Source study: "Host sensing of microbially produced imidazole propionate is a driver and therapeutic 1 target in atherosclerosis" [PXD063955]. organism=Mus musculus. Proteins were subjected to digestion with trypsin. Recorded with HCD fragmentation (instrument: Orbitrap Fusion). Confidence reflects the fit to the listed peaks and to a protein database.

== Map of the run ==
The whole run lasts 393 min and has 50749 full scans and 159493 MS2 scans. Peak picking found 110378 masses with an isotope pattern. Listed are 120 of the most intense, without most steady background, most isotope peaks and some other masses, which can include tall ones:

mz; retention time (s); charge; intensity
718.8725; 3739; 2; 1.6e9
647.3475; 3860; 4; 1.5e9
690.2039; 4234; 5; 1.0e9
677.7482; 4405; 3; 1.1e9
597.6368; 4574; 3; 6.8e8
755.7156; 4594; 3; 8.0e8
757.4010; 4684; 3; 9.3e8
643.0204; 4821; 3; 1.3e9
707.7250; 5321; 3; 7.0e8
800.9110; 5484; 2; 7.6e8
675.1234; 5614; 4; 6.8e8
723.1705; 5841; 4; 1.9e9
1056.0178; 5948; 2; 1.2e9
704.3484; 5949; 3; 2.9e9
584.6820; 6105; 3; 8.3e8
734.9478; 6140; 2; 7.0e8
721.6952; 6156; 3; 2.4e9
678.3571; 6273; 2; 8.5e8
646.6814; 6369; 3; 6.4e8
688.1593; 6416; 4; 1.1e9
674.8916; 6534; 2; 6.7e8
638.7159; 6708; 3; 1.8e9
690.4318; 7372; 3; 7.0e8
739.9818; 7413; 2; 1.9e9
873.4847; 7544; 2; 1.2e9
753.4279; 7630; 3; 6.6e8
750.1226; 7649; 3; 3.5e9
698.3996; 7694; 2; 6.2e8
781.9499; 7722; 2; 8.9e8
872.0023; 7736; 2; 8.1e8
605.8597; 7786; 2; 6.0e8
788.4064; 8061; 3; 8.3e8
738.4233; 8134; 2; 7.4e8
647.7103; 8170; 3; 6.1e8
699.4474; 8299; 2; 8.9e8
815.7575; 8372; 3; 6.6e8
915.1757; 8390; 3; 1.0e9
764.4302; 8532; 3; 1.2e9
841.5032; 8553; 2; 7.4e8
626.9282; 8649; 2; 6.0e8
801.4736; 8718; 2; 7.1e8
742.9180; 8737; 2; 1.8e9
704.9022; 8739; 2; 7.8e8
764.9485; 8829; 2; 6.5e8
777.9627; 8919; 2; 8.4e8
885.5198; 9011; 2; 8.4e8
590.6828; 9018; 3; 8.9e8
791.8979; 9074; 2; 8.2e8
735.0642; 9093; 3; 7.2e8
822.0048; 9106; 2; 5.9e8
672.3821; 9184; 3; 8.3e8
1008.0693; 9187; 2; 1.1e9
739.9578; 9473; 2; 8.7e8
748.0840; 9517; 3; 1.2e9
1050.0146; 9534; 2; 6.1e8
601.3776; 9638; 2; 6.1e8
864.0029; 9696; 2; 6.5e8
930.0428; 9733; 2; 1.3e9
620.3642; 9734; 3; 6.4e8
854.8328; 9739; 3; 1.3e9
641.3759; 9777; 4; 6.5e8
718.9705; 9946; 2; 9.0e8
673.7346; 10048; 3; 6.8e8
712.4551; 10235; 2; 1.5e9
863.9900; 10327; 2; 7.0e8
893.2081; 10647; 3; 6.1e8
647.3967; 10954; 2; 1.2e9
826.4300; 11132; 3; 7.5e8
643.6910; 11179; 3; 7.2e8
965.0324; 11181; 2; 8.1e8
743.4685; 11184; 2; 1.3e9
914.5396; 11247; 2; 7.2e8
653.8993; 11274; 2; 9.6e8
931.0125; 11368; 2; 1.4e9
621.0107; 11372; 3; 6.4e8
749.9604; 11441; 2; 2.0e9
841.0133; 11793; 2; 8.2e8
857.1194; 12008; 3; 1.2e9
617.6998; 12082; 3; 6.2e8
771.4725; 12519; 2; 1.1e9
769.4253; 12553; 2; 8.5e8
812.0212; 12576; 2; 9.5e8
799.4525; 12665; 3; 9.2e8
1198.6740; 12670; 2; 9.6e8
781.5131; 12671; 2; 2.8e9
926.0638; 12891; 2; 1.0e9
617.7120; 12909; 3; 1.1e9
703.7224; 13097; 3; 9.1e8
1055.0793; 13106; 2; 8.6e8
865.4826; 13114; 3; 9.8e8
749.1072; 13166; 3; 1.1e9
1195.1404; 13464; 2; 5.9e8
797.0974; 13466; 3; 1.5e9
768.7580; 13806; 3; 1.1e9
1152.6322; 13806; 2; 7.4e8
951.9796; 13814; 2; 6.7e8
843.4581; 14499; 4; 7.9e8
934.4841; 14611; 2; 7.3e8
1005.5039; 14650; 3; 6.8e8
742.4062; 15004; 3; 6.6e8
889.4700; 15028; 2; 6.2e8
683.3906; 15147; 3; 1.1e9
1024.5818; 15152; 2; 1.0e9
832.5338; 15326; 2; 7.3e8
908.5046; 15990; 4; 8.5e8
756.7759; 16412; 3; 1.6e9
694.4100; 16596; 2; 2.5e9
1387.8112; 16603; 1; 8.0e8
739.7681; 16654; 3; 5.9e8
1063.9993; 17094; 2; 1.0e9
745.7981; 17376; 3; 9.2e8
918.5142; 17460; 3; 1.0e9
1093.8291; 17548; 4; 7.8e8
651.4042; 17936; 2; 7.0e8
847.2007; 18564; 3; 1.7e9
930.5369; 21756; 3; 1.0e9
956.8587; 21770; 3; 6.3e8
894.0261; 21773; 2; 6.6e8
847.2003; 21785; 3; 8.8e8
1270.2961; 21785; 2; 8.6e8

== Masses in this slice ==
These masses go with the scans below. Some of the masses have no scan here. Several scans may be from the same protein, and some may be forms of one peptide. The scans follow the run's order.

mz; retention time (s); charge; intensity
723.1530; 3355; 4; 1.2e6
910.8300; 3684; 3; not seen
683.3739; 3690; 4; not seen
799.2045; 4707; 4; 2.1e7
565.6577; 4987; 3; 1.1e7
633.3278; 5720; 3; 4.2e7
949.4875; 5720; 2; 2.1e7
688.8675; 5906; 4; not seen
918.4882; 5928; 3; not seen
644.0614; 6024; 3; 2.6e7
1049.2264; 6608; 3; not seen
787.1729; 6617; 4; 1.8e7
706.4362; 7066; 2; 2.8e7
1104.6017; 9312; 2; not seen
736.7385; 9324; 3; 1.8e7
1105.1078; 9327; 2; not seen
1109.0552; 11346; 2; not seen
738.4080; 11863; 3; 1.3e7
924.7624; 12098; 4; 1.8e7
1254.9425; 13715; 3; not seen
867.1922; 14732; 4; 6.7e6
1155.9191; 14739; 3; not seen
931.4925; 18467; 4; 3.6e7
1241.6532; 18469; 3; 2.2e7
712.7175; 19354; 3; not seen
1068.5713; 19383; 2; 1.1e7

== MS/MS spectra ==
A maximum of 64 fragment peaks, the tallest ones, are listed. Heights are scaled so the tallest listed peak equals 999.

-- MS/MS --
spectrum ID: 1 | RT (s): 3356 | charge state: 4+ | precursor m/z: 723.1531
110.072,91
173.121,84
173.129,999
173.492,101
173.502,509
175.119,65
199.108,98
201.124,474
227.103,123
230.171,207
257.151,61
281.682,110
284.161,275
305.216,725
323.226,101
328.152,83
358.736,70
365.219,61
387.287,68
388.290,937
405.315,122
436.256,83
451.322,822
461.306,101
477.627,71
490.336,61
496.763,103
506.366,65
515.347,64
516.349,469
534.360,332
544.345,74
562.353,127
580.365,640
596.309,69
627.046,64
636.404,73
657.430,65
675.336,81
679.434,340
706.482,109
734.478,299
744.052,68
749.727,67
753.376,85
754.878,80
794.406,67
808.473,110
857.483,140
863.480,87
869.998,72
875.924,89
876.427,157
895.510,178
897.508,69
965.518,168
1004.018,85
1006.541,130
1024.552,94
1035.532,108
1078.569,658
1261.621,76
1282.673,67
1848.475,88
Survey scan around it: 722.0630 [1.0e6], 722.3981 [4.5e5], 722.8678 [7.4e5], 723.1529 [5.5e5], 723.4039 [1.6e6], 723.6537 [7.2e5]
Leading candidate: SLTK[TMTpro]PETDK[TMTpro]EQESEVEK[TMTpro] (prob. 99%)
Peak labels: 173.129 [a2], 199.108 [internal PE-28], 201.124 [b2], 227.103 [internal PE], 281.682 [y2-18^2+], 284.161 [b3-18], 305.216 [intact tag], 328.152 [internal PET], 358.736 [b4-18^2+], 451.322 [y1], 506.366 [internal TK[TMTpro]-28], 516.349 [internal TK[TMTpro]-18], 534.360 [internal TK[TMTpro]], 562.353 [y2-18], 580.365 [y2], 679.434 [y3], 706.482 [a4], 734.478 [b4], 808.473 [y4], 857.483 [y9^2+], 863.480 [y14^3+], 895.510 [y5], 965.518 [y11^2+], 1006.541 [y6-18], 1024.552 [y6], 1078.569 [y13^2+]

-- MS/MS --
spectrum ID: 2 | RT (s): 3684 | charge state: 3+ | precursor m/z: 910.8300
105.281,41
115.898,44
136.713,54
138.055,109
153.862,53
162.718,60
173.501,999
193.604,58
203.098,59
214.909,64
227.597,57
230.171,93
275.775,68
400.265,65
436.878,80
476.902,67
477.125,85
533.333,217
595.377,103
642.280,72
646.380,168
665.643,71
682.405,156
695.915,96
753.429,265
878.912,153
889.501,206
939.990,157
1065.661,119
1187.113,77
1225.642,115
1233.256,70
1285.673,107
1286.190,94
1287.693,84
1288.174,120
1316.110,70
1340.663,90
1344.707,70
Leading candidate: [TMTpro]-AK[TMTpro]QEPEVN[Deamidated]GGSGDAVSSGK[TMTpro] (prob. 90%)
Peak labels: 533.333 [b4^2+], 595.377 [y3], 646.380 [b6^2+], 682.405 [y4], 695.915 [b7^2+], 753.429 [b8^2+], 939.990 [b13^2+], 1065.661 [b4], 1225.642 [y11], 1340.663 [y12]

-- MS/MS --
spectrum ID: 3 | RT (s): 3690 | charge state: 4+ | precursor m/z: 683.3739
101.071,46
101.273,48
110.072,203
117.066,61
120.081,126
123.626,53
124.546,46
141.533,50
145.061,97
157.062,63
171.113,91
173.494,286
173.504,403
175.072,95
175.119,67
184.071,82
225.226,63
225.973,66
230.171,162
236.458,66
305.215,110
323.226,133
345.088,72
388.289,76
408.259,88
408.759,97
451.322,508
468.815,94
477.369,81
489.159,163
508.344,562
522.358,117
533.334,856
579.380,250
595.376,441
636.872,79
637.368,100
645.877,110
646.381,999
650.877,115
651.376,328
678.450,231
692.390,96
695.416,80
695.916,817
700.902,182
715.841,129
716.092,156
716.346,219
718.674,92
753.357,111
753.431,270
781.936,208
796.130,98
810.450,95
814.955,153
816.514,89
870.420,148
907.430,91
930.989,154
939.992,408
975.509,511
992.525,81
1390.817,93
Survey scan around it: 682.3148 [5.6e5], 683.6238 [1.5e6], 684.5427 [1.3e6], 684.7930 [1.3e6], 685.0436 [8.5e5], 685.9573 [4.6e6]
The same neutral mass as scan 2, at another charge and at about the same time. Shared peaks include scan 2's b4^2+, b6^2+, b7^2+, b8^2+, b13^2+ and y3.
Leading candidate: [TMTpro]-AK[TMTpro]QEPEVN[Deamidated]GGSGDAVSSGK[TMTpro] (prob. 98%)
Peak labels: 101.071 [imm(Q)], 117.066 [internal GS-28], 145.061 [internal GS], 157.062 [internal SS-18], 171.113 [internal AV], 175.072 [internal SS], 305.215 [intact tag], 451.322 [y1], 468.815 [b3^2+], 508.344 [y2], 533.334 [b4^2+], 595.376 [y3], 646.381 [b6^2+], 695.916 [b7^2+], 753.431 [b8^2+], 781.936 [b9^2+], 810.450 [b10^2+], 930.989 [b13-18^2+], 939.992 [b13^2+], 975.509 [b14^2+], 1390.817 [b7]

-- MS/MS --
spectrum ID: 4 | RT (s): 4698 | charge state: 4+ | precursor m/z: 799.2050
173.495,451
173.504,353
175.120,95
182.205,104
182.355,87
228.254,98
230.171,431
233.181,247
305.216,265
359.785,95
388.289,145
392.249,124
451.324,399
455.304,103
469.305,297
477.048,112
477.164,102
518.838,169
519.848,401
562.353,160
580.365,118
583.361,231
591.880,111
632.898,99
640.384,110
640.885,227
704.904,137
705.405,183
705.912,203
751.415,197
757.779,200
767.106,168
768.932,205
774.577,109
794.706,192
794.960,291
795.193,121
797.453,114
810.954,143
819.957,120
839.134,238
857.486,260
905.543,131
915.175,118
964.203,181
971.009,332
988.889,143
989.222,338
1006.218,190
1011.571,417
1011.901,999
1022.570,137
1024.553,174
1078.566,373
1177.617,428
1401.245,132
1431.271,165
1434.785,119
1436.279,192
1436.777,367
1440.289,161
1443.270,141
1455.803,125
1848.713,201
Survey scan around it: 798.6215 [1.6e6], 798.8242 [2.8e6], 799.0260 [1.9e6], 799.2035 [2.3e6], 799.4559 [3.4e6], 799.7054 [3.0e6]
Against scan 1, the neutral mass is about 304.21 Da heavier. The peaks in common include that scan's y1, y2, y6, y9^2+ and y13^2+.
Leading candidate: [TMTpro]-SLTK[TMTpro]PETDK[TMTpro]EQESEVEK[TMTpro] (prob. 99%)
Peak labels: 305.216 [intact tag], 392.249 [b1], 451.324 [y1], 519.848 [b4^2+], 562.353 [y2-18], 580.365 [y2], 632.898 [b6^2+], 767.106 [b12^3+], 794.706 [precursor-18^4+], 794.960 [precursor-17^4+], 839.134 [b14^3+], 857.486 [y9^2+], 915.175 [b16^3+], 1024.553 [y6], 1078.566 [y13^2+]

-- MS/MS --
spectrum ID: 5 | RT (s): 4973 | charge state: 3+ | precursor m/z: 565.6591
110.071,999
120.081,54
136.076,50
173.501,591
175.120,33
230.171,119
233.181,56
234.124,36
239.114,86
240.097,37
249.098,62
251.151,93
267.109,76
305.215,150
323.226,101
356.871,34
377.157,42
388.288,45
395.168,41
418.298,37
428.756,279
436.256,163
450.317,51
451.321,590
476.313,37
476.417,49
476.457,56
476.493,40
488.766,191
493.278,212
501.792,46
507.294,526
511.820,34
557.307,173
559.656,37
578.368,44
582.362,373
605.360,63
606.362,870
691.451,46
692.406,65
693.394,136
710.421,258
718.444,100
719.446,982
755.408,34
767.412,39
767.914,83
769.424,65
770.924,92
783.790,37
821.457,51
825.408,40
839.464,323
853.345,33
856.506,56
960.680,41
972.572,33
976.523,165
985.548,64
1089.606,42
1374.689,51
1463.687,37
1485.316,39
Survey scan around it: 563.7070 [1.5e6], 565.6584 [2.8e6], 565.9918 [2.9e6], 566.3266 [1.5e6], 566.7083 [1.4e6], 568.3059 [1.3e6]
Leading candidate: [TMTpro]-MAVLHEQMK[TMTpro] (prob. 99%)
Peak labels: 110.071 [imm(H)], 239.114 [internal HE-28], 249.098 [internal HE-18], 251.151 [internal LH], 267.109 [internal HE], 305.215 [intact tag], 377.157 [internal HEQ-18], 395.168 [internal HEQ], 428.756 [b5^2+], 436.256 [b1], 451.321 [y1], 488.766 [y5^2+], 493.278 [b6^2+], 507.294 [b2], 557.307 [b7^2+], 559.656 [precursor-18^3+], 578.368 [a3], 582.362 [y2], 606.362 [b3], 691.451 [a4], 692.406 [y3-18], 693.394 [y3-17], 710.421 [y3], 719.446 [b4], 821.457 [y4-18], 839.464 [y4], 856.506 [b5], 976.523 [y5], 985.548 [b6], 1089.606 [y6]

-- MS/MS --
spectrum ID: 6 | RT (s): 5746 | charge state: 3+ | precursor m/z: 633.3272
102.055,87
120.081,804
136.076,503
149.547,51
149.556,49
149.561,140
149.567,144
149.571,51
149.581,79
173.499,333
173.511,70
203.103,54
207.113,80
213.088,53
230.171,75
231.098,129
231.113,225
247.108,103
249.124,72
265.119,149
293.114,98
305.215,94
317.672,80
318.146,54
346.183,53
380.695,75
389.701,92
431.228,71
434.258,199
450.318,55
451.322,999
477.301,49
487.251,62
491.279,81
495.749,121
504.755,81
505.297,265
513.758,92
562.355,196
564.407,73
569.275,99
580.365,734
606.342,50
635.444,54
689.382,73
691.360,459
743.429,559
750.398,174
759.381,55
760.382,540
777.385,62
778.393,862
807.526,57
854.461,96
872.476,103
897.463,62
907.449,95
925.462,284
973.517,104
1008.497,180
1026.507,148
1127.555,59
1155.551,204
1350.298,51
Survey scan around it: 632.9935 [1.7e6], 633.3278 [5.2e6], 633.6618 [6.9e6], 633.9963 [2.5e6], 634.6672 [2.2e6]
Leading candidate: [TMTpro]-EAEGSFTEYEK[TMTpro] (prob. 99%)
Peak labels: 102.055 [imm(E)], 120.081 [imm(F)], 136.076 [imm(Y)], 203.103 [internal TE-28], 213.088 [internal TE-18], 231.098 [internal TE], 231.113 [internal FT-18], 249.124 [internal FT], 265.119 [internal EY-28], 293.114 [internal EY], 305.215 [intact tag], 434.258 [b1], 451.322 [y1], 477.301 [a2], 505.297 [b2], 562.355 [y2-18], 580.365 [y2], 606.342 [a3], 691.360 [b4], 743.429 [y3], 750.398 [a5], 760.382 [b5-18], 778.393 [b5], 854.461 [y4-18], 872.476 [y4], 897.463 [a6], 907.449 [b6-18], 925.462 [b6], 973.517 [y5], 1008.497 [b7-18], 1026.507 [b7], 1127.555 [a8], 1155.551 [b8]

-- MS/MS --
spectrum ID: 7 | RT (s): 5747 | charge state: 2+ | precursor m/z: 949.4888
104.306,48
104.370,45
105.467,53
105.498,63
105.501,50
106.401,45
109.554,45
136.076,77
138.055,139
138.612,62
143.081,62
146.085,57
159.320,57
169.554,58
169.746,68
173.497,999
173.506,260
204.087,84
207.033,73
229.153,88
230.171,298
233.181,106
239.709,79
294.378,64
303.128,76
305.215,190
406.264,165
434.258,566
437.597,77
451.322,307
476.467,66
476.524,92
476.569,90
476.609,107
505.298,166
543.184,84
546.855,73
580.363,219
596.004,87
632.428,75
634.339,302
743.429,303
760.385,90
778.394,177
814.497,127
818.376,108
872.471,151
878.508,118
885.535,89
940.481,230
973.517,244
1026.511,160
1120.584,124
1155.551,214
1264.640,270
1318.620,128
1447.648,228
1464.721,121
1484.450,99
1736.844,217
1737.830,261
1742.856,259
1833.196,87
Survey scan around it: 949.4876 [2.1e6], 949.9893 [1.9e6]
The same neutral mass as scan 6, in a different charge state and at about the same time. The peaks in common include scan 6's b5, b7, b8, y1, y2, y3, y4 and y5.
Leading candidate: [TMTpro]-EAEGSFTEYEK[TMTpro] (prob. 99%)
Peak labels: 136.076 [imm(Y)], 305.215 [intact tag], 406.264 [a1], 434.258 [b1], 451.322 [y1], 505.298 [b2], 580.363 [y2], 634.339 [b3], 743.429 [y3], 760.385 [b5-18], 778.394 [b5], 872.471 [y4], 940.481 [precursor-18^2+], 973.517 [y5], 1026.511 [b7], 1120.584 [y6], 1155.551 [b8], 1264.640 [y8], 1318.620 [b9], 1447.648 [b10], 1464.721 [y10]

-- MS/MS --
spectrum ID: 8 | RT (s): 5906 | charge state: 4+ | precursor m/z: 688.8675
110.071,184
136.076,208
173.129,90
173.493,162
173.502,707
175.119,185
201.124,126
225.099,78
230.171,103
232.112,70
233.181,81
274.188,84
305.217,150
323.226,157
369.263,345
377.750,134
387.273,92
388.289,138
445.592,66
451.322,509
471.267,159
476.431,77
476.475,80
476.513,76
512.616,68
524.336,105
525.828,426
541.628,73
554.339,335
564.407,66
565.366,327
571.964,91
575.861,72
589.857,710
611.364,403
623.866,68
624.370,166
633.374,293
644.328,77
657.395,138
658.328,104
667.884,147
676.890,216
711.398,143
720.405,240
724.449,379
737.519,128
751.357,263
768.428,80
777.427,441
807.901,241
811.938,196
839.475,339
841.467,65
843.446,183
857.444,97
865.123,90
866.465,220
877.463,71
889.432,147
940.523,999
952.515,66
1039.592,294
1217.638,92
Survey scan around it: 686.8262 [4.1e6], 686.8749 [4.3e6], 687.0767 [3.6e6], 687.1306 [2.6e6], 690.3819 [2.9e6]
Leading candidate: [TMTpro]-K[TMTpro]PTDGASSSNC[Carbamidomethyl]VTDISHLVR (prob. 99%)
Peak labels: 110.071 [imm(H)], 173.129 [internal VT-28], 175.119 [y1], 201.124 [internal VT], 225.099 [internal SH], 274.188 [y2], 305.217 [intact tag], 369.263 [b1^2+], 387.273 [y3], 524.336 [y4], 525.828 [b4^2+], 554.339 [b5^2+], 589.857 [b6^2+], 611.364 [y5], 624.370 [b7-18^2+], 633.374 [b7^2+], 667.884 [b8-18^2+], 676.890 [b8^2+], 711.398 [b9-18^2+], 720.405 [b9^2+], 724.449 [y6], 737.519 [b1], 768.428 [b10-18^2+], 777.427 [b10^2+], 839.475 [y7], 857.444 [b11^2+], 940.523 [y8], 1039.592 [y9]

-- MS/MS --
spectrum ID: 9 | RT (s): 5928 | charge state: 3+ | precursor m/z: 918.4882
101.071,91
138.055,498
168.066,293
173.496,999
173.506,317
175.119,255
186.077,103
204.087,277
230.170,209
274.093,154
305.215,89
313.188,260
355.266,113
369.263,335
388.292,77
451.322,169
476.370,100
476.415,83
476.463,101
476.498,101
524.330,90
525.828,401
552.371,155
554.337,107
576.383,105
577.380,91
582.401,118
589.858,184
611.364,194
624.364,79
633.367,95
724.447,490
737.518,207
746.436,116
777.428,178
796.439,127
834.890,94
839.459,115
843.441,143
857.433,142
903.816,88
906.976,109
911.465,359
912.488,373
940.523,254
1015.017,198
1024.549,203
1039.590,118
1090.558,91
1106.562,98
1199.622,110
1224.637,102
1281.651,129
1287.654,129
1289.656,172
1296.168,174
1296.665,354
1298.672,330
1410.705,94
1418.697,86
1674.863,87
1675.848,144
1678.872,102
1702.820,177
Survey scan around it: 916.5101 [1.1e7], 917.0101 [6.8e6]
Leading candidate: [TMTpro]-K[TMTpro]PTDGASSSNC[Carbamidomethyl]VTDISHLVR picked at isotope +1 (prob. 99%)
Peak labels: 175.119 [y1], 305.215 [intact tag], 369.263 [b1^2+], 524.330 [y4], 525.828 [b4^2+], 554.337 [b5^2+], 589.858 [b6^2+], 611.364 [y5], 624.364 [b7-18^2+], 633.367 [b7^2+], 724.447 [y6], 737.518 [b1], 777.428 [b10^2+], 857.433 [b11^2+], 906.976 [b12^2+], 912.488 [precursor-17^3+], 940.523 [y8], 1015.017 [b14^2+], 1039.590 [y9], 1106.562 [b16-17^2+], 1199.622 [y10], 1702.820 [y16]

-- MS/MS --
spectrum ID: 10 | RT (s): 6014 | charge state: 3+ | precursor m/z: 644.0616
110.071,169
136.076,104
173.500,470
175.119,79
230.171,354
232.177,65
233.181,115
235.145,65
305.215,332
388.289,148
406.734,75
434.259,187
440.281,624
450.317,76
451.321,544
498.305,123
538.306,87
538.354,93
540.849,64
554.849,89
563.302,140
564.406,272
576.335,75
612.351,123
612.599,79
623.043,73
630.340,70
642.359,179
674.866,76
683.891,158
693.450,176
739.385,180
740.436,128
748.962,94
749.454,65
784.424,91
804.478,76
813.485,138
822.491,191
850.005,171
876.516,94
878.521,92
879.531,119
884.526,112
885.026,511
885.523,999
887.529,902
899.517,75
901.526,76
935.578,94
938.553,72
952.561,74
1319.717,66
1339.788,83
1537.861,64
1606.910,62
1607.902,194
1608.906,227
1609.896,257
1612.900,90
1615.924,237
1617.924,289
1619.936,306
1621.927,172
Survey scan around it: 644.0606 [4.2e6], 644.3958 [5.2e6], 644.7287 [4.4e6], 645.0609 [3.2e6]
Leading candidate: [TMTpro]-EK[TMTpro]EIEELK[TMTpro] (prob. 95%)
Peak labels: 305.215 [intact tag], 434.259 [b1], 451.321 [y1], 498.305 [b3^2+], 554.849 [b4^2+], 564.406 [y2], 683.891 [b6^2+], 693.450 [y3], 740.436 [b7^2+], 748.962 [y7^2+], 804.478 [y4-18], 822.491 [y4], 935.578 [y5]

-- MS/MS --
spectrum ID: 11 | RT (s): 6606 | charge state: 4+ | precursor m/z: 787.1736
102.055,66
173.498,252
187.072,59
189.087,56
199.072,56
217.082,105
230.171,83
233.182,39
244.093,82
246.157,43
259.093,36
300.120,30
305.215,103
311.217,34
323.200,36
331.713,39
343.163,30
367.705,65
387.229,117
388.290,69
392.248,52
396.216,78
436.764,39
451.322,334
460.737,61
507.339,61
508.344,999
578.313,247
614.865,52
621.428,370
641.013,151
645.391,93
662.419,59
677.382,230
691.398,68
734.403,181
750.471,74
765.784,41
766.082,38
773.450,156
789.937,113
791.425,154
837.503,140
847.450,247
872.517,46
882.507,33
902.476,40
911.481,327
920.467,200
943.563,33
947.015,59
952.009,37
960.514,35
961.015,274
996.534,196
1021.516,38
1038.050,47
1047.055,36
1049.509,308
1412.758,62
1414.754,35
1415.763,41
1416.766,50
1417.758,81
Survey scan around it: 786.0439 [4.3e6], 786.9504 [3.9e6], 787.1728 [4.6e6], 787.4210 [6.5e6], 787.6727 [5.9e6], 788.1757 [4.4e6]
Leading candidate: [TMTpro]-SADVGGEEPK[TMTpro]DQVATSESELGK[TMTpro] (prob. 99%)
Peak labels: 102.055 [imm(E)], 187.072 [internal AD], 189.087 [internal TS], 199.072 [internal SE-18], 217.082 [internal SE], 244.093 [internal DQ], 259.093 [internal EE], 305.215 [intact tag], 311.217 [y3^2+], 343.163 [internal DQV], 392.248 [b1], 451.322 [y1], 508.344 [y2], 578.313 [b3], 621.428 [y3], 645.391 [internal PK[TMTpro]D], 677.382 [b4], 734.403 [b5], 750.471 [y4], 773.450 [internal PK[TMTpro]DQ], 789.937 [b10^2+], 791.425 [b6], 837.503 [y5], 847.450 [b11^2+], 872.517 [internal PK[TMTpro]DQV], 902.476 [b12-18^2+], 911.481 [b12^2+], 920.467 [b7], 952.009 [b13-18^2+], 961.015 [b13^2+], 996.534 [b14^2+], 1021.516 [a8], 1038.050 [b15-18^2+], 1047.055 [b15^2+], 1049.509 [b8]

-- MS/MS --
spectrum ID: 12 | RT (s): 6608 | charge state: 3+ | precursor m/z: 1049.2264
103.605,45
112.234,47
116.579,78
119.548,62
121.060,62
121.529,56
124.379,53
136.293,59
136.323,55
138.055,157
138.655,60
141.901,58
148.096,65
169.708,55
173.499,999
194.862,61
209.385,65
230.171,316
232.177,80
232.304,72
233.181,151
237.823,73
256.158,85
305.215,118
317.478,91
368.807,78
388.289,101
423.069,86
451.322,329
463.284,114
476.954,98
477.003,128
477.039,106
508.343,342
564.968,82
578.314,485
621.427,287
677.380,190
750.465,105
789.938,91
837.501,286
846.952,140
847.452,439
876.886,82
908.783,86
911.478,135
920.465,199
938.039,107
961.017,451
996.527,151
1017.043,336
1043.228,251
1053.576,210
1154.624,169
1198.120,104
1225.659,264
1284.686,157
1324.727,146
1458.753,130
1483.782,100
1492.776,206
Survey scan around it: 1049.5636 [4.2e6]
The same neutral mass as scan 11, at another charge and at about the same time. The peaks in common include that scan's b12^2+, b13^2+, b14^2+, y1, y2, y3, y4 and y5.
Leading candidate: [TMTpro]-SADVGGEEPK[TMTpro]DQVATSESELGK[TMTpro] (prob. 99%)
Peak labels: 305.215 [intact tag], 451.322 [y1], 463.284 [b2], 508.343 [y2], 578.314 [b3], 621.427 [y3], 677.380 [b4], 750.465 [y4], 789.938 [b10^2+], 837.501 [y5], 847.452 [b11^2+], 911.478 [b12^2+], 920.465 [b7], 961.017 [b13^2+], 996.527 [b14^2+], 1043.228 [precursor-18^3+], 1053.576 [y7], 1154.624 [y8], 1198.120 [y17-17^2+], 1225.659 [y9], 1284.686 [y19^2+], 1324.727 [y10]

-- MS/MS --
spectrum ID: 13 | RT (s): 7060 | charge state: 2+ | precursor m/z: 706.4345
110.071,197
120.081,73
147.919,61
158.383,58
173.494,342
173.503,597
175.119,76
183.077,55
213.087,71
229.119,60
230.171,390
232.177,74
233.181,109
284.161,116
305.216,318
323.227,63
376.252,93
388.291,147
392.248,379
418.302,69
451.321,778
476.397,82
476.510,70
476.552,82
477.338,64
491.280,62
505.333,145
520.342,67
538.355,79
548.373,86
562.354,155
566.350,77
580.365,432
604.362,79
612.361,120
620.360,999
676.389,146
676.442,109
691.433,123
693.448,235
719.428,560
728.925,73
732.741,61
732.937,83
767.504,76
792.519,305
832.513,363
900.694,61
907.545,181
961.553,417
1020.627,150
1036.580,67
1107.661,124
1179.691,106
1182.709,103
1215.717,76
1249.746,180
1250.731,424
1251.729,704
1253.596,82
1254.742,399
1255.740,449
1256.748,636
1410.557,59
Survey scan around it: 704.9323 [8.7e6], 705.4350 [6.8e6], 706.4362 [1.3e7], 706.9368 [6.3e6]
Leading candidate: [TMTpro]-SIDVIEK[TMTpro] (prob. 80%) / [TMTpro]-SIDVLEK[TMTpro] (prob. 20%)
Peak labels, taking the likeliest candidate: 305.216 [intact tag], 392.248 [b1], 451.321 [y1], 477.338 [a2], 505.333 [b2], 562.354 [y2-18], 580.365 [y2], 620.360 [b3], 691.433 [a4], 693.448 [y3], 719.428 [b4], 792.519 [y4], 832.513 [b5], 907.545 [y5], 961.553 [b6], 1020.627 [y6]

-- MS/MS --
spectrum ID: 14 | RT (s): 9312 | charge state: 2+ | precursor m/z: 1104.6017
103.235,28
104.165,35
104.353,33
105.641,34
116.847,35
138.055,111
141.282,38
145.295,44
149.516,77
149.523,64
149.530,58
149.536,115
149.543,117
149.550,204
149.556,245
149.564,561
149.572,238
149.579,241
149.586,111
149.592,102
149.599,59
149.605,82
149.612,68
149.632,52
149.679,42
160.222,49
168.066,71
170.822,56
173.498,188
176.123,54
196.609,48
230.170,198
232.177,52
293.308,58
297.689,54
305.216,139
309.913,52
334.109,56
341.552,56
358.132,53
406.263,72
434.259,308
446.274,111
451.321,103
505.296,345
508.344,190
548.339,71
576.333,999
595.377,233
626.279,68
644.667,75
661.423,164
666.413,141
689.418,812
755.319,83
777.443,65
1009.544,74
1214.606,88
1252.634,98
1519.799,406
Leading candidate: [TMTpro]-EAAIPGLNEDEVASGK[TMTpro] (prob. 99%)
Peak labels: 305.216 [intact tag], 406.263 [a1], 434.259 [b1], 451.321 [y1], 505.296 [b2], 508.344 [y2], 548.339 [a3], 576.333 [b3], 595.377 [y3], 626.279 [internal PGLNED], 661.423 [a4], 666.413 [y4], 689.418 [b4], 1009.544 [y7], 1252.634 [y9], 1519.799 [y12]

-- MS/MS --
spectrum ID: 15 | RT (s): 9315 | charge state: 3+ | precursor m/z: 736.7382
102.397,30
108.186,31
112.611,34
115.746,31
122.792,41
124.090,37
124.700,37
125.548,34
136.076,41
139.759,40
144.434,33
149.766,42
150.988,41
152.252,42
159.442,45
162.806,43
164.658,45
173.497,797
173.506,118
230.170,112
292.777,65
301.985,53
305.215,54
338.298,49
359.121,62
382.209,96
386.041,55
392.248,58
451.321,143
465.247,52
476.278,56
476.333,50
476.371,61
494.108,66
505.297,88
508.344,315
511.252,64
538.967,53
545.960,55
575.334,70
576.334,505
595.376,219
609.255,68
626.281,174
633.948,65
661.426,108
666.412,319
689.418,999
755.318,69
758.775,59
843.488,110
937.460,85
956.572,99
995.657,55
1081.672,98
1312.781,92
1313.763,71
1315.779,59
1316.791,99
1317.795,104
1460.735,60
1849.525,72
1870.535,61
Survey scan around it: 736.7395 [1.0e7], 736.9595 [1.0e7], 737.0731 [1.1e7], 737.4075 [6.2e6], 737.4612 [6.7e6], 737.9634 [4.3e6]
Same neutral mass as scan 14, in a different charge state and at about the same time. Recurring here: scan 14's b2, b3, b4, y1, y2, y3 and y4.
Leading candidate: [TMTpro]-EAAIPGLNEDEVASGK[TMTpro] (prob. 99%)
Peak labels: 305.215 [intact tag], 359.121 [internal NED], 382.209 [internal PGLN], 451.321 [y1], 505.297 [b2], 508.344 [y2], 511.252 [internal PGLNE], 576.334 [b3], 595.376 [y3], 626.281 [internal PGLNED], 661.426 [a4], 666.412 [y4], 689.418 [b4], 843.488 [b6], 956.572 [b7]

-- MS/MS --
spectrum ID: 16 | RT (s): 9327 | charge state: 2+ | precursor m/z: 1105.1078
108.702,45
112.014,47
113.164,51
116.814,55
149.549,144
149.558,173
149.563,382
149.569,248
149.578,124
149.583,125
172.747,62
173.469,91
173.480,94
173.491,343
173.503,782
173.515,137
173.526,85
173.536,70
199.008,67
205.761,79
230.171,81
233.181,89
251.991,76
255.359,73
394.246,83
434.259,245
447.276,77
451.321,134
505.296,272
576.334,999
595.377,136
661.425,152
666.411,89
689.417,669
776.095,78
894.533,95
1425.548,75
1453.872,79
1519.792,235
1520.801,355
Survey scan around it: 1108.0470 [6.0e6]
Leading candidate: [TMTpro]-EAAIPGLNEDEVASGK[TMTpro] picked at isotope +1 (prob. 99%)
Peak labels: 434.259 [b1], 451.321 [y1], 505.296 [b2], 576.334 [b3], 595.377 [y3], 661.425 [a4], 666.411 [y4], 689.417 [b4], 894.533 [y6], 1519.792 [y12], 1520.801 [y12 isotope]

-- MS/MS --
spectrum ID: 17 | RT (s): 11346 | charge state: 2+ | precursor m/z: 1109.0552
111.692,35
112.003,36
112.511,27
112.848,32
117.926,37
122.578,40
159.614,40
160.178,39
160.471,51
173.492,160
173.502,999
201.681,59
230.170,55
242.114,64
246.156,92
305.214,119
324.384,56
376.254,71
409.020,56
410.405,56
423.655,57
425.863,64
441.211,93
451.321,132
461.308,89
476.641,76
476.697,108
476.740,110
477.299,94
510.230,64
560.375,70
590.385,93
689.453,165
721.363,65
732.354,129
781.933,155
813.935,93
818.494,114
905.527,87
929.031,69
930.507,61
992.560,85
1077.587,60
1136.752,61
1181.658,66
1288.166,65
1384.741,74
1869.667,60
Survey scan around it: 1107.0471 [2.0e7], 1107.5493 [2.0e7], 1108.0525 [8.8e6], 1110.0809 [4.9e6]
Leading candidate: [TMTpro]-ATLVESSTSGFTPSGAGASVS (prob. 90%)
Peak labels: 305.214 [intact tag], 376.254 [b1], 477.299 [b2], 590.385 [b3], 689.453 [b4], 732.354 [y9], 818.494 [b5], 905.527 [b6], 992.560 [b7], 1384.741 [b11]

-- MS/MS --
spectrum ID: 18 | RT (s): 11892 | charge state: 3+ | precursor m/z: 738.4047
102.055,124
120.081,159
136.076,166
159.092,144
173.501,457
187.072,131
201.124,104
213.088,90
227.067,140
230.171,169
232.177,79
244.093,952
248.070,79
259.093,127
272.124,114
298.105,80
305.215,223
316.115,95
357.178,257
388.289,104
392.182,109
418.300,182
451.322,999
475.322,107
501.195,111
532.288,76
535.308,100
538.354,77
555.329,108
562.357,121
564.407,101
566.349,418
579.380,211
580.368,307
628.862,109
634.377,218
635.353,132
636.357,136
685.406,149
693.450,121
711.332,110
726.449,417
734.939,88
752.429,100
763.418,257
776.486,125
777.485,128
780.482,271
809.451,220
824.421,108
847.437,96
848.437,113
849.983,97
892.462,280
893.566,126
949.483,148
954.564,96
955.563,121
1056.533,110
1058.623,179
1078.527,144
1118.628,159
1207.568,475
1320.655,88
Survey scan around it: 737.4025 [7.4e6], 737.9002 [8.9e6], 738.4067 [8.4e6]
Leading candidate: [TMTpro]-ETVEEGEEIISLEK[TMTpro] (prob. 99%)
Peak labels: 102.055 [imm(E)], 298.105 [internal EEG-18], 305.215 [intact tag], 316.115 [internal EEG], 451.322 [y1], 535.308 [b2], 562.357 [y2-18], 580.368 [y2], 634.377 [b3], 693.450 [y3], 763.418 [b4], 780.482 [y4], 892.462 [b5], 893.566 [y5], 949.483 [b6], 1078.527 [b7], 1207.568 [b8], 1320.655 [b9]

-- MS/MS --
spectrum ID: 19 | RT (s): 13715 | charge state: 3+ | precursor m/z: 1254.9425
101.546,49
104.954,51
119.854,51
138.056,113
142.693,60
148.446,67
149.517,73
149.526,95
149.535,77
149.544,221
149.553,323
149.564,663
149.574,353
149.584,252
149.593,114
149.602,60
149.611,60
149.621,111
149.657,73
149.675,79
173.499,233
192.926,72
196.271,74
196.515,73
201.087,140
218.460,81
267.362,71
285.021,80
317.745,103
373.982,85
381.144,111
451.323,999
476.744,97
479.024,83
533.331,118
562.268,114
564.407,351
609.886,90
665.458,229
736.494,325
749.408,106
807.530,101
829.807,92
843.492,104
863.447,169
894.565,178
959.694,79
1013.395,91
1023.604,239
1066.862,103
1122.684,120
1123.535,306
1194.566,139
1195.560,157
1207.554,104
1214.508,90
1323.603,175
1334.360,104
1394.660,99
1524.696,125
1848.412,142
Leading candidate: [TMTpro]-EVSENMEAEAENQAESQTAEGTVESAATIK[TMTpro] picked at isotope +1 (prob. 85%) / [TMTpro]-EVSENMEAEAEN[Deamidated]QAESQTAEGTVESAATIK[TMTpro] (prob. 10%)
Peak labels, taking the likeliest candidate: 451.323 [y1], 533.331 [b2], 564.407 [y2], 665.458 [y3], 736.494 [y4], 749.408 [b4], 807.530 [y5], 863.447 [b5], 894.565 [y6], 1023.604 [y7], 1122.684 [y8], 1123.535 [b7], 1194.566 [b8], 1195.560 [b8 isotope], 1323.603 [b9], 1394.660 [b10]

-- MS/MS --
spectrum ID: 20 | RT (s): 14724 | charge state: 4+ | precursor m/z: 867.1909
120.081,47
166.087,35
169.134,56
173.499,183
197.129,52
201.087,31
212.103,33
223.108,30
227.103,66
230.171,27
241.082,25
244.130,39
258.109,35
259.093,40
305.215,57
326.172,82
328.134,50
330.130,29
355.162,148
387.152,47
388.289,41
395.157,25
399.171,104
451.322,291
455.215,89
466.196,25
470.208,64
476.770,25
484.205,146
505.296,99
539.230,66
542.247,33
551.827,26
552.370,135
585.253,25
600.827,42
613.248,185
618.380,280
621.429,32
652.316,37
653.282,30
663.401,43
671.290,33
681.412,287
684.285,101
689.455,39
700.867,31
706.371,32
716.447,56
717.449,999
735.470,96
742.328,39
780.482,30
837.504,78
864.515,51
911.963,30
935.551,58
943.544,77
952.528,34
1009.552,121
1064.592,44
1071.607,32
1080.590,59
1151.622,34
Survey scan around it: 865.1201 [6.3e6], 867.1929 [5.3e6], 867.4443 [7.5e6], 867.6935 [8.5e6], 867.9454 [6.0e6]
Leading candidate: [TMTpro]-AELVPEQEEAMLPVEESEAAGDGVETK[TMTpro] (prob. 99%)
Peak labels: 169.134 [internal VP-28], 197.129 [internal VP], 201.087 [internal EA], 227.103 [internal PE], 241.082 [internal EE-18], 258.109 [internal EQ], 259.093 [internal EE], 305.215 [intact tag], 326.172 [internal VPE], 330.130 [internal EEA], 355.162 [internal PEQ], 387.152 [internal EQE], 451.322 [y1], 455.215 [internal PVEE], 476.770 [y6^2+], 484.205 [internal PEQE], 505.296 [b2], 542.247 [internal PVEES], 552.370 [y2], 613.248 [internal PEQEE], 618.380 [b3], 663.401 [y3-18], 671.290 [internal PVEESE], 681.412 [y3], 684.285 [internal PEQEEA], 689.455 [a4], 717.449 [b4], 780.482 [y4], 837.504 [y5], 943.544 [b6], 952.528 [y6], 1009.552 [y7], 1071.607 [b7], 1080.590 [y8], 1151.622 [y9]

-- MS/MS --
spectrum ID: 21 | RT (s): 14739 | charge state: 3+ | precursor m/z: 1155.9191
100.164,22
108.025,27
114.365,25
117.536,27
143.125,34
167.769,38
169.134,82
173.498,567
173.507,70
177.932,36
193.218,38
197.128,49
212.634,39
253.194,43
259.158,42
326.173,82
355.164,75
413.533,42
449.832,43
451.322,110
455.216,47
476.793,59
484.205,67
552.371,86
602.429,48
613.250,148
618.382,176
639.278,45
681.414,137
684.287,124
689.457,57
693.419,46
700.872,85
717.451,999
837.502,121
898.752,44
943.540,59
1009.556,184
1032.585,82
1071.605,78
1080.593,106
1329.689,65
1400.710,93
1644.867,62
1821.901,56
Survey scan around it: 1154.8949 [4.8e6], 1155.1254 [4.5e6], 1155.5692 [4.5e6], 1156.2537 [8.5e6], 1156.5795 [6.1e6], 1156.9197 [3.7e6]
Same neutral mass as scan 20, in a different charge state and at about the same time. Recurring here: that scan's b6, b7, y1, y2, y3, y5, y7 and y8.
Leading candidate: [TMTpro]-AELVPEQEEAMLPVEESEAAGDGVETK[TMTpro] (prob. 99%)
Peak labels: 169.134 [internal VP-28], 197.128 [internal VP], 326.173 [internal VPE], 355.164 [internal PEQ], 451.322 [y1], 455.216 [internal PVEE], 484.205 [internal PEQE], 552.371 [y2], 613.250 [internal PEQEE], 618.382 [b3], 681.414 [y3], 684.287 [internal PEQEEA], 689.457 [a4], 717.451 [b4], 837.502 [y5], 943.540 [b6], 1009.556 [y7], 1071.605 [b7], 1080.593 [y8], 1329.689 [b9], 1644.867 [b12], 1821.901 [y15]

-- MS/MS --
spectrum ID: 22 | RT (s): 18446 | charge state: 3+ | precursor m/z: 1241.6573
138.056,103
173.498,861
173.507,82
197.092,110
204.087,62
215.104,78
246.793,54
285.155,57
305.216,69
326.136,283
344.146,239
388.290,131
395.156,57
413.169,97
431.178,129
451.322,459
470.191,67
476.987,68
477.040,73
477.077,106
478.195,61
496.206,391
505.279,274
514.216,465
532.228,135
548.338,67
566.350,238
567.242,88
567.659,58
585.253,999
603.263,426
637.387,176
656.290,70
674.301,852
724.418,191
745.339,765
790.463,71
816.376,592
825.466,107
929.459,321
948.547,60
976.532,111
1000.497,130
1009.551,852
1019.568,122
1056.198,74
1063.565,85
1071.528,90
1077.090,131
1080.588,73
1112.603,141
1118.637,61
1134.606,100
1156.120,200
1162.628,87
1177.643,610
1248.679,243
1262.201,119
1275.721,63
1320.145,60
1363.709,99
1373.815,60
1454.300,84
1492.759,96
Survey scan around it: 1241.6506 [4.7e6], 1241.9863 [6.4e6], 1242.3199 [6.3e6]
Leading candidate: [Acetyl]-ATESTAAAAIAAELVSADK[TMTpro]IEDAPAPSTSADK[TMTpro] (prob. 99%)
Peak labels: 197.092 [b2-18], 215.104 [b2], 285.155 [internal AAAA], 305.216 [intact tag], 326.136 [b3-18], 344.146 [b3], 413.169 [b4-18], 431.178 [b4], 451.322 [y1], 505.279 [y7^2+], 514.216 [b5-18], 532.228 [b5], 548.338 [y2-18], 566.350 [y2], 585.253 [b6-18], 603.263 [b6], 637.387 [y3], 656.290 [b7-18], 674.301 [b7], 724.418 [y4], 745.339 [b8], 790.463 [internal DK[TMTpro]IE], 816.376 [b9], 825.466 [y5], 929.459 [b10], 1000.497 [b11], 1009.551 [y7], 1019.568 [y14^2+], 1063.565 [y8-17], 1071.528 [b12], 1077.090 [y15^2+], 1080.588 [y8], 1112.603 [y16^2+], 1156.120 [y17^2+], 1177.643 [y9], 1248.679 [y10], 1262.201 [y19^2+], 1363.709 [y11], 1454.300 [y23^2+], 1492.759 [y12]

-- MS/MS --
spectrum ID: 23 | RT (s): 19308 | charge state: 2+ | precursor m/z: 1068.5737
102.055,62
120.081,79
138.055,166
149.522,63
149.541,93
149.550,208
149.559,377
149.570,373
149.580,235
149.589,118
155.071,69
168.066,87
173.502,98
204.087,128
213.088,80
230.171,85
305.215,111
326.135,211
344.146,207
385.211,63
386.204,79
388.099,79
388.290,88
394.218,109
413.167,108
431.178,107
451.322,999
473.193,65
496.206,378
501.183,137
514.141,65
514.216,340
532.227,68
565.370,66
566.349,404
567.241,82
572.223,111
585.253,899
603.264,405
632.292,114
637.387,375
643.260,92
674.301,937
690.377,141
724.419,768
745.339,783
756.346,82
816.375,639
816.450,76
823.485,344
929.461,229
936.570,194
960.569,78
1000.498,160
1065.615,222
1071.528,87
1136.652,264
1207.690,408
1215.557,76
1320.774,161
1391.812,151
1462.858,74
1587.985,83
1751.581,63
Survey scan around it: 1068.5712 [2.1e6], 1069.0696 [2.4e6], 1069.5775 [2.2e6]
Relative to scan 22, the neutral mass is about 1586.82 Da lighter. Shared peaks include that scan's b9, b10, b11, b12, y1, y2, y3 and y4.
Leading candidate: [Acetyl]-ATESTAAAAIAAELVSADK[TMTpro] (prob. 99%)
Peak labels: 102.055 [imm(E)], 305.215 [intact tag], 326.135 [b3-18], 344.146 [b3], 385.211 [internal IAAE], 413.167 [b4-18], 431.178 [b4], 451.322 [y1], 514.216 [b5-18], 532.227 [b5], 566.349 [y2], 585.253 [b6-18], 603.264 [b6], 637.387 [y3], 674.301 [b7], 724.419 [y4], 745.339 [b8], 816.375 [b9], 823.485 [y5], 929.461 [b10], 936.570 [y6], 1000.498 [b11], 1065.615 [y7], 1071.528 [b12], 1136.652 [y8], 1207.690 [y9], 1320.774 [y10], 1391.812 [y11], 1462.858 [y12]

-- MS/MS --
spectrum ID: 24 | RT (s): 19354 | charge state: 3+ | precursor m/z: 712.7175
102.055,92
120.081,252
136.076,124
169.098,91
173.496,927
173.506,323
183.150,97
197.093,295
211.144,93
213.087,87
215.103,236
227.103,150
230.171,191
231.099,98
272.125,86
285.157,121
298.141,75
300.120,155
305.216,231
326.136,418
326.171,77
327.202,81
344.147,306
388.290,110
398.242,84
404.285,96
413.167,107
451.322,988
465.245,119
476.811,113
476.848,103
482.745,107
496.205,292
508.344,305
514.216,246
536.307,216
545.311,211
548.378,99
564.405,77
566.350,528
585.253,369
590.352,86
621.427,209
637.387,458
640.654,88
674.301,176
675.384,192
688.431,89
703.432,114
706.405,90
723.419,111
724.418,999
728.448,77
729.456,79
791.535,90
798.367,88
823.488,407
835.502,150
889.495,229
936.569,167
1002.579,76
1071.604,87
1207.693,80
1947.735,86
The same neutral mass as scan 23, at another charge. Shared peaks include scan 23's b7, y1, y2, y3, y4, y5, y6 and y9.
Leading candidate: [Acetyl]-ATESTAAAAIAAELVSADK[TMTpro] (prob. 99%)
Peak labels: 102.055 [imm(E)], 197.093 [b2-18], 213.087 [internal TE-18], 215.103 [b2], 231.099 [internal TE], 272.125 [internal AAE], 285.157 [internal AAAA], 305.216 [intact tag], 326.136 [b3-18], 327.202 [internal AAAI], 344.147 [b3], 413.167 [b4-18], 451.322 [y1], 514.216 [b5-18], 566.350 [y2], 585.253 [b6-18], 637.387 [y3], 674.301 [b7], 706.405 [y4-18], 723.419 [y12-17^2+], 724.418 [y4], 798.367 [b9-18], 823.488 [y5], 936.569 [y6], 1207.693 [y9]

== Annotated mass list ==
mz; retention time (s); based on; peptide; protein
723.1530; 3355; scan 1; SLTK[TMTpro]PETDK[TMTpro]EQESEVEK[TMTpro]; Nasp
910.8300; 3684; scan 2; [TMTpro]-AK[TMTpro]QEPEVN[Deamidated]GGSGDAVSSGK[TMTpro]; Nasp
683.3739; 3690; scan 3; [TMTpro]-AK[TMTpro]QEPEVN[Deamidated]GGSGDAVSSGK[TMTpro]; Nasp
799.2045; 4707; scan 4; [TMTpro]-SLTK[TMTpro]PETDK[TMTpro]EQESEVEK[TMTpro]; Nasp
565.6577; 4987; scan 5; [TMTpro]-MAVLHEQMK[TMTpro]; Nasp
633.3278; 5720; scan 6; [TMTpro]-EAEGSFTEYEK[TMTpro]; Nasp
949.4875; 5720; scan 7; [TMTpro]-EAEGSFTEYEK[TMTpro]; Nasp
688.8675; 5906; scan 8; [TMTpro]-K[TMTpro]PTDGASSSNC[Carbamidomethyl]VTDISHLVR; Nasp
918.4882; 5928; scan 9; [TMTpro]-K[TMTpro]PTDGASSSNC[Carbamidomethyl]VTDISHLVR picked at isotope +1; Nasp
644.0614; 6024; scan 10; [TMTpro]-EK[TMTpro]EIEELK[TMTpro]; Nasp (or a close relative)
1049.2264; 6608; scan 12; [TMTpro]-SADVGGEEPK[TMTpro]DQVATSESELGK[TMTpro]; Nasp
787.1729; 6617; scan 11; [TMTpro]-SADVGGEEPK[TMTpro]DQVATSESELGK[TMTpro]; Nasp
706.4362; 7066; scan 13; [TMTpro]-SIDVIEK[TMTpro] (I or L uncertain); Nasp
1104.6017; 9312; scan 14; [TMTpro]-EAAIPGLNEDEVASGK[TMTpro]; Nasp
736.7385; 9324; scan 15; [TMTpro]-EAAIPGLNEDEVASGK[TMTpro]; Nasp
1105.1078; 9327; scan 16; [TMTpro]-EAAIPGLNEDEVASGK[TMTpro] picked at isotope +1; Nasp
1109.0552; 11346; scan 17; [TMTpro]-ATLVESSTSGFTPSGAGASVS; Nasp
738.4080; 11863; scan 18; [TMTpro]-ETVEEGEEIISLEK[TMTpro]; Nasp
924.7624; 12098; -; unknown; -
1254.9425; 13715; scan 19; [TMTpro]-EVSENMEAEAENQAESQTAEGTVESAATIK[TMTpro] picked at isotope +1; Nasp
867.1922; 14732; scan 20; [TMTpro]-AELVPEQEEAMLPVEESEAAGDGVETK[TMTpro]; Nasp
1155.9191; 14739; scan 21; [TMTpro]-AELVPEQEEAMLPVEESEAAGDGVETK[TMTpro]; Nasp
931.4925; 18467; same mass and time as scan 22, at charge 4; [Acetyl]-ATESTAAAAIAAELVSADK[TMTpro]IEDAPAPSTSADK[TMTpro]; Nasp
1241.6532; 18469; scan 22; [Acetyl]-ATESTAAAAIAAELVSADK[TMTpro]IEDAPAPSTSADK[TMTpro]; Nasp
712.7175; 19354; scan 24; [Acetyl]-ATESTAAAAIAAELVSADK[TMTpro]; Nasp
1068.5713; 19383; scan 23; [Acetyl]-ATESTAAAAIAAELVSADK[TMTpro]; Nasp

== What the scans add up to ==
- Scans 1, 2, 3, 4, 5, 6, 7, 8, 9, 10, 11, 12, 13, 14, 15, 16, 17, 18, 19, 20, 21, 22, 23 and 24: 15 peptides of Nuclear autoantigenic sperm protein (Nasp, Q99MD9). These scans cover residues 2-33, 163-179, 214-229, 255-268, 304-325, 402-428, 596-602, 604-629, 658-678, 684-703 and 721-769 of its 773 residues. 1 of the peptides could also come from a close relative.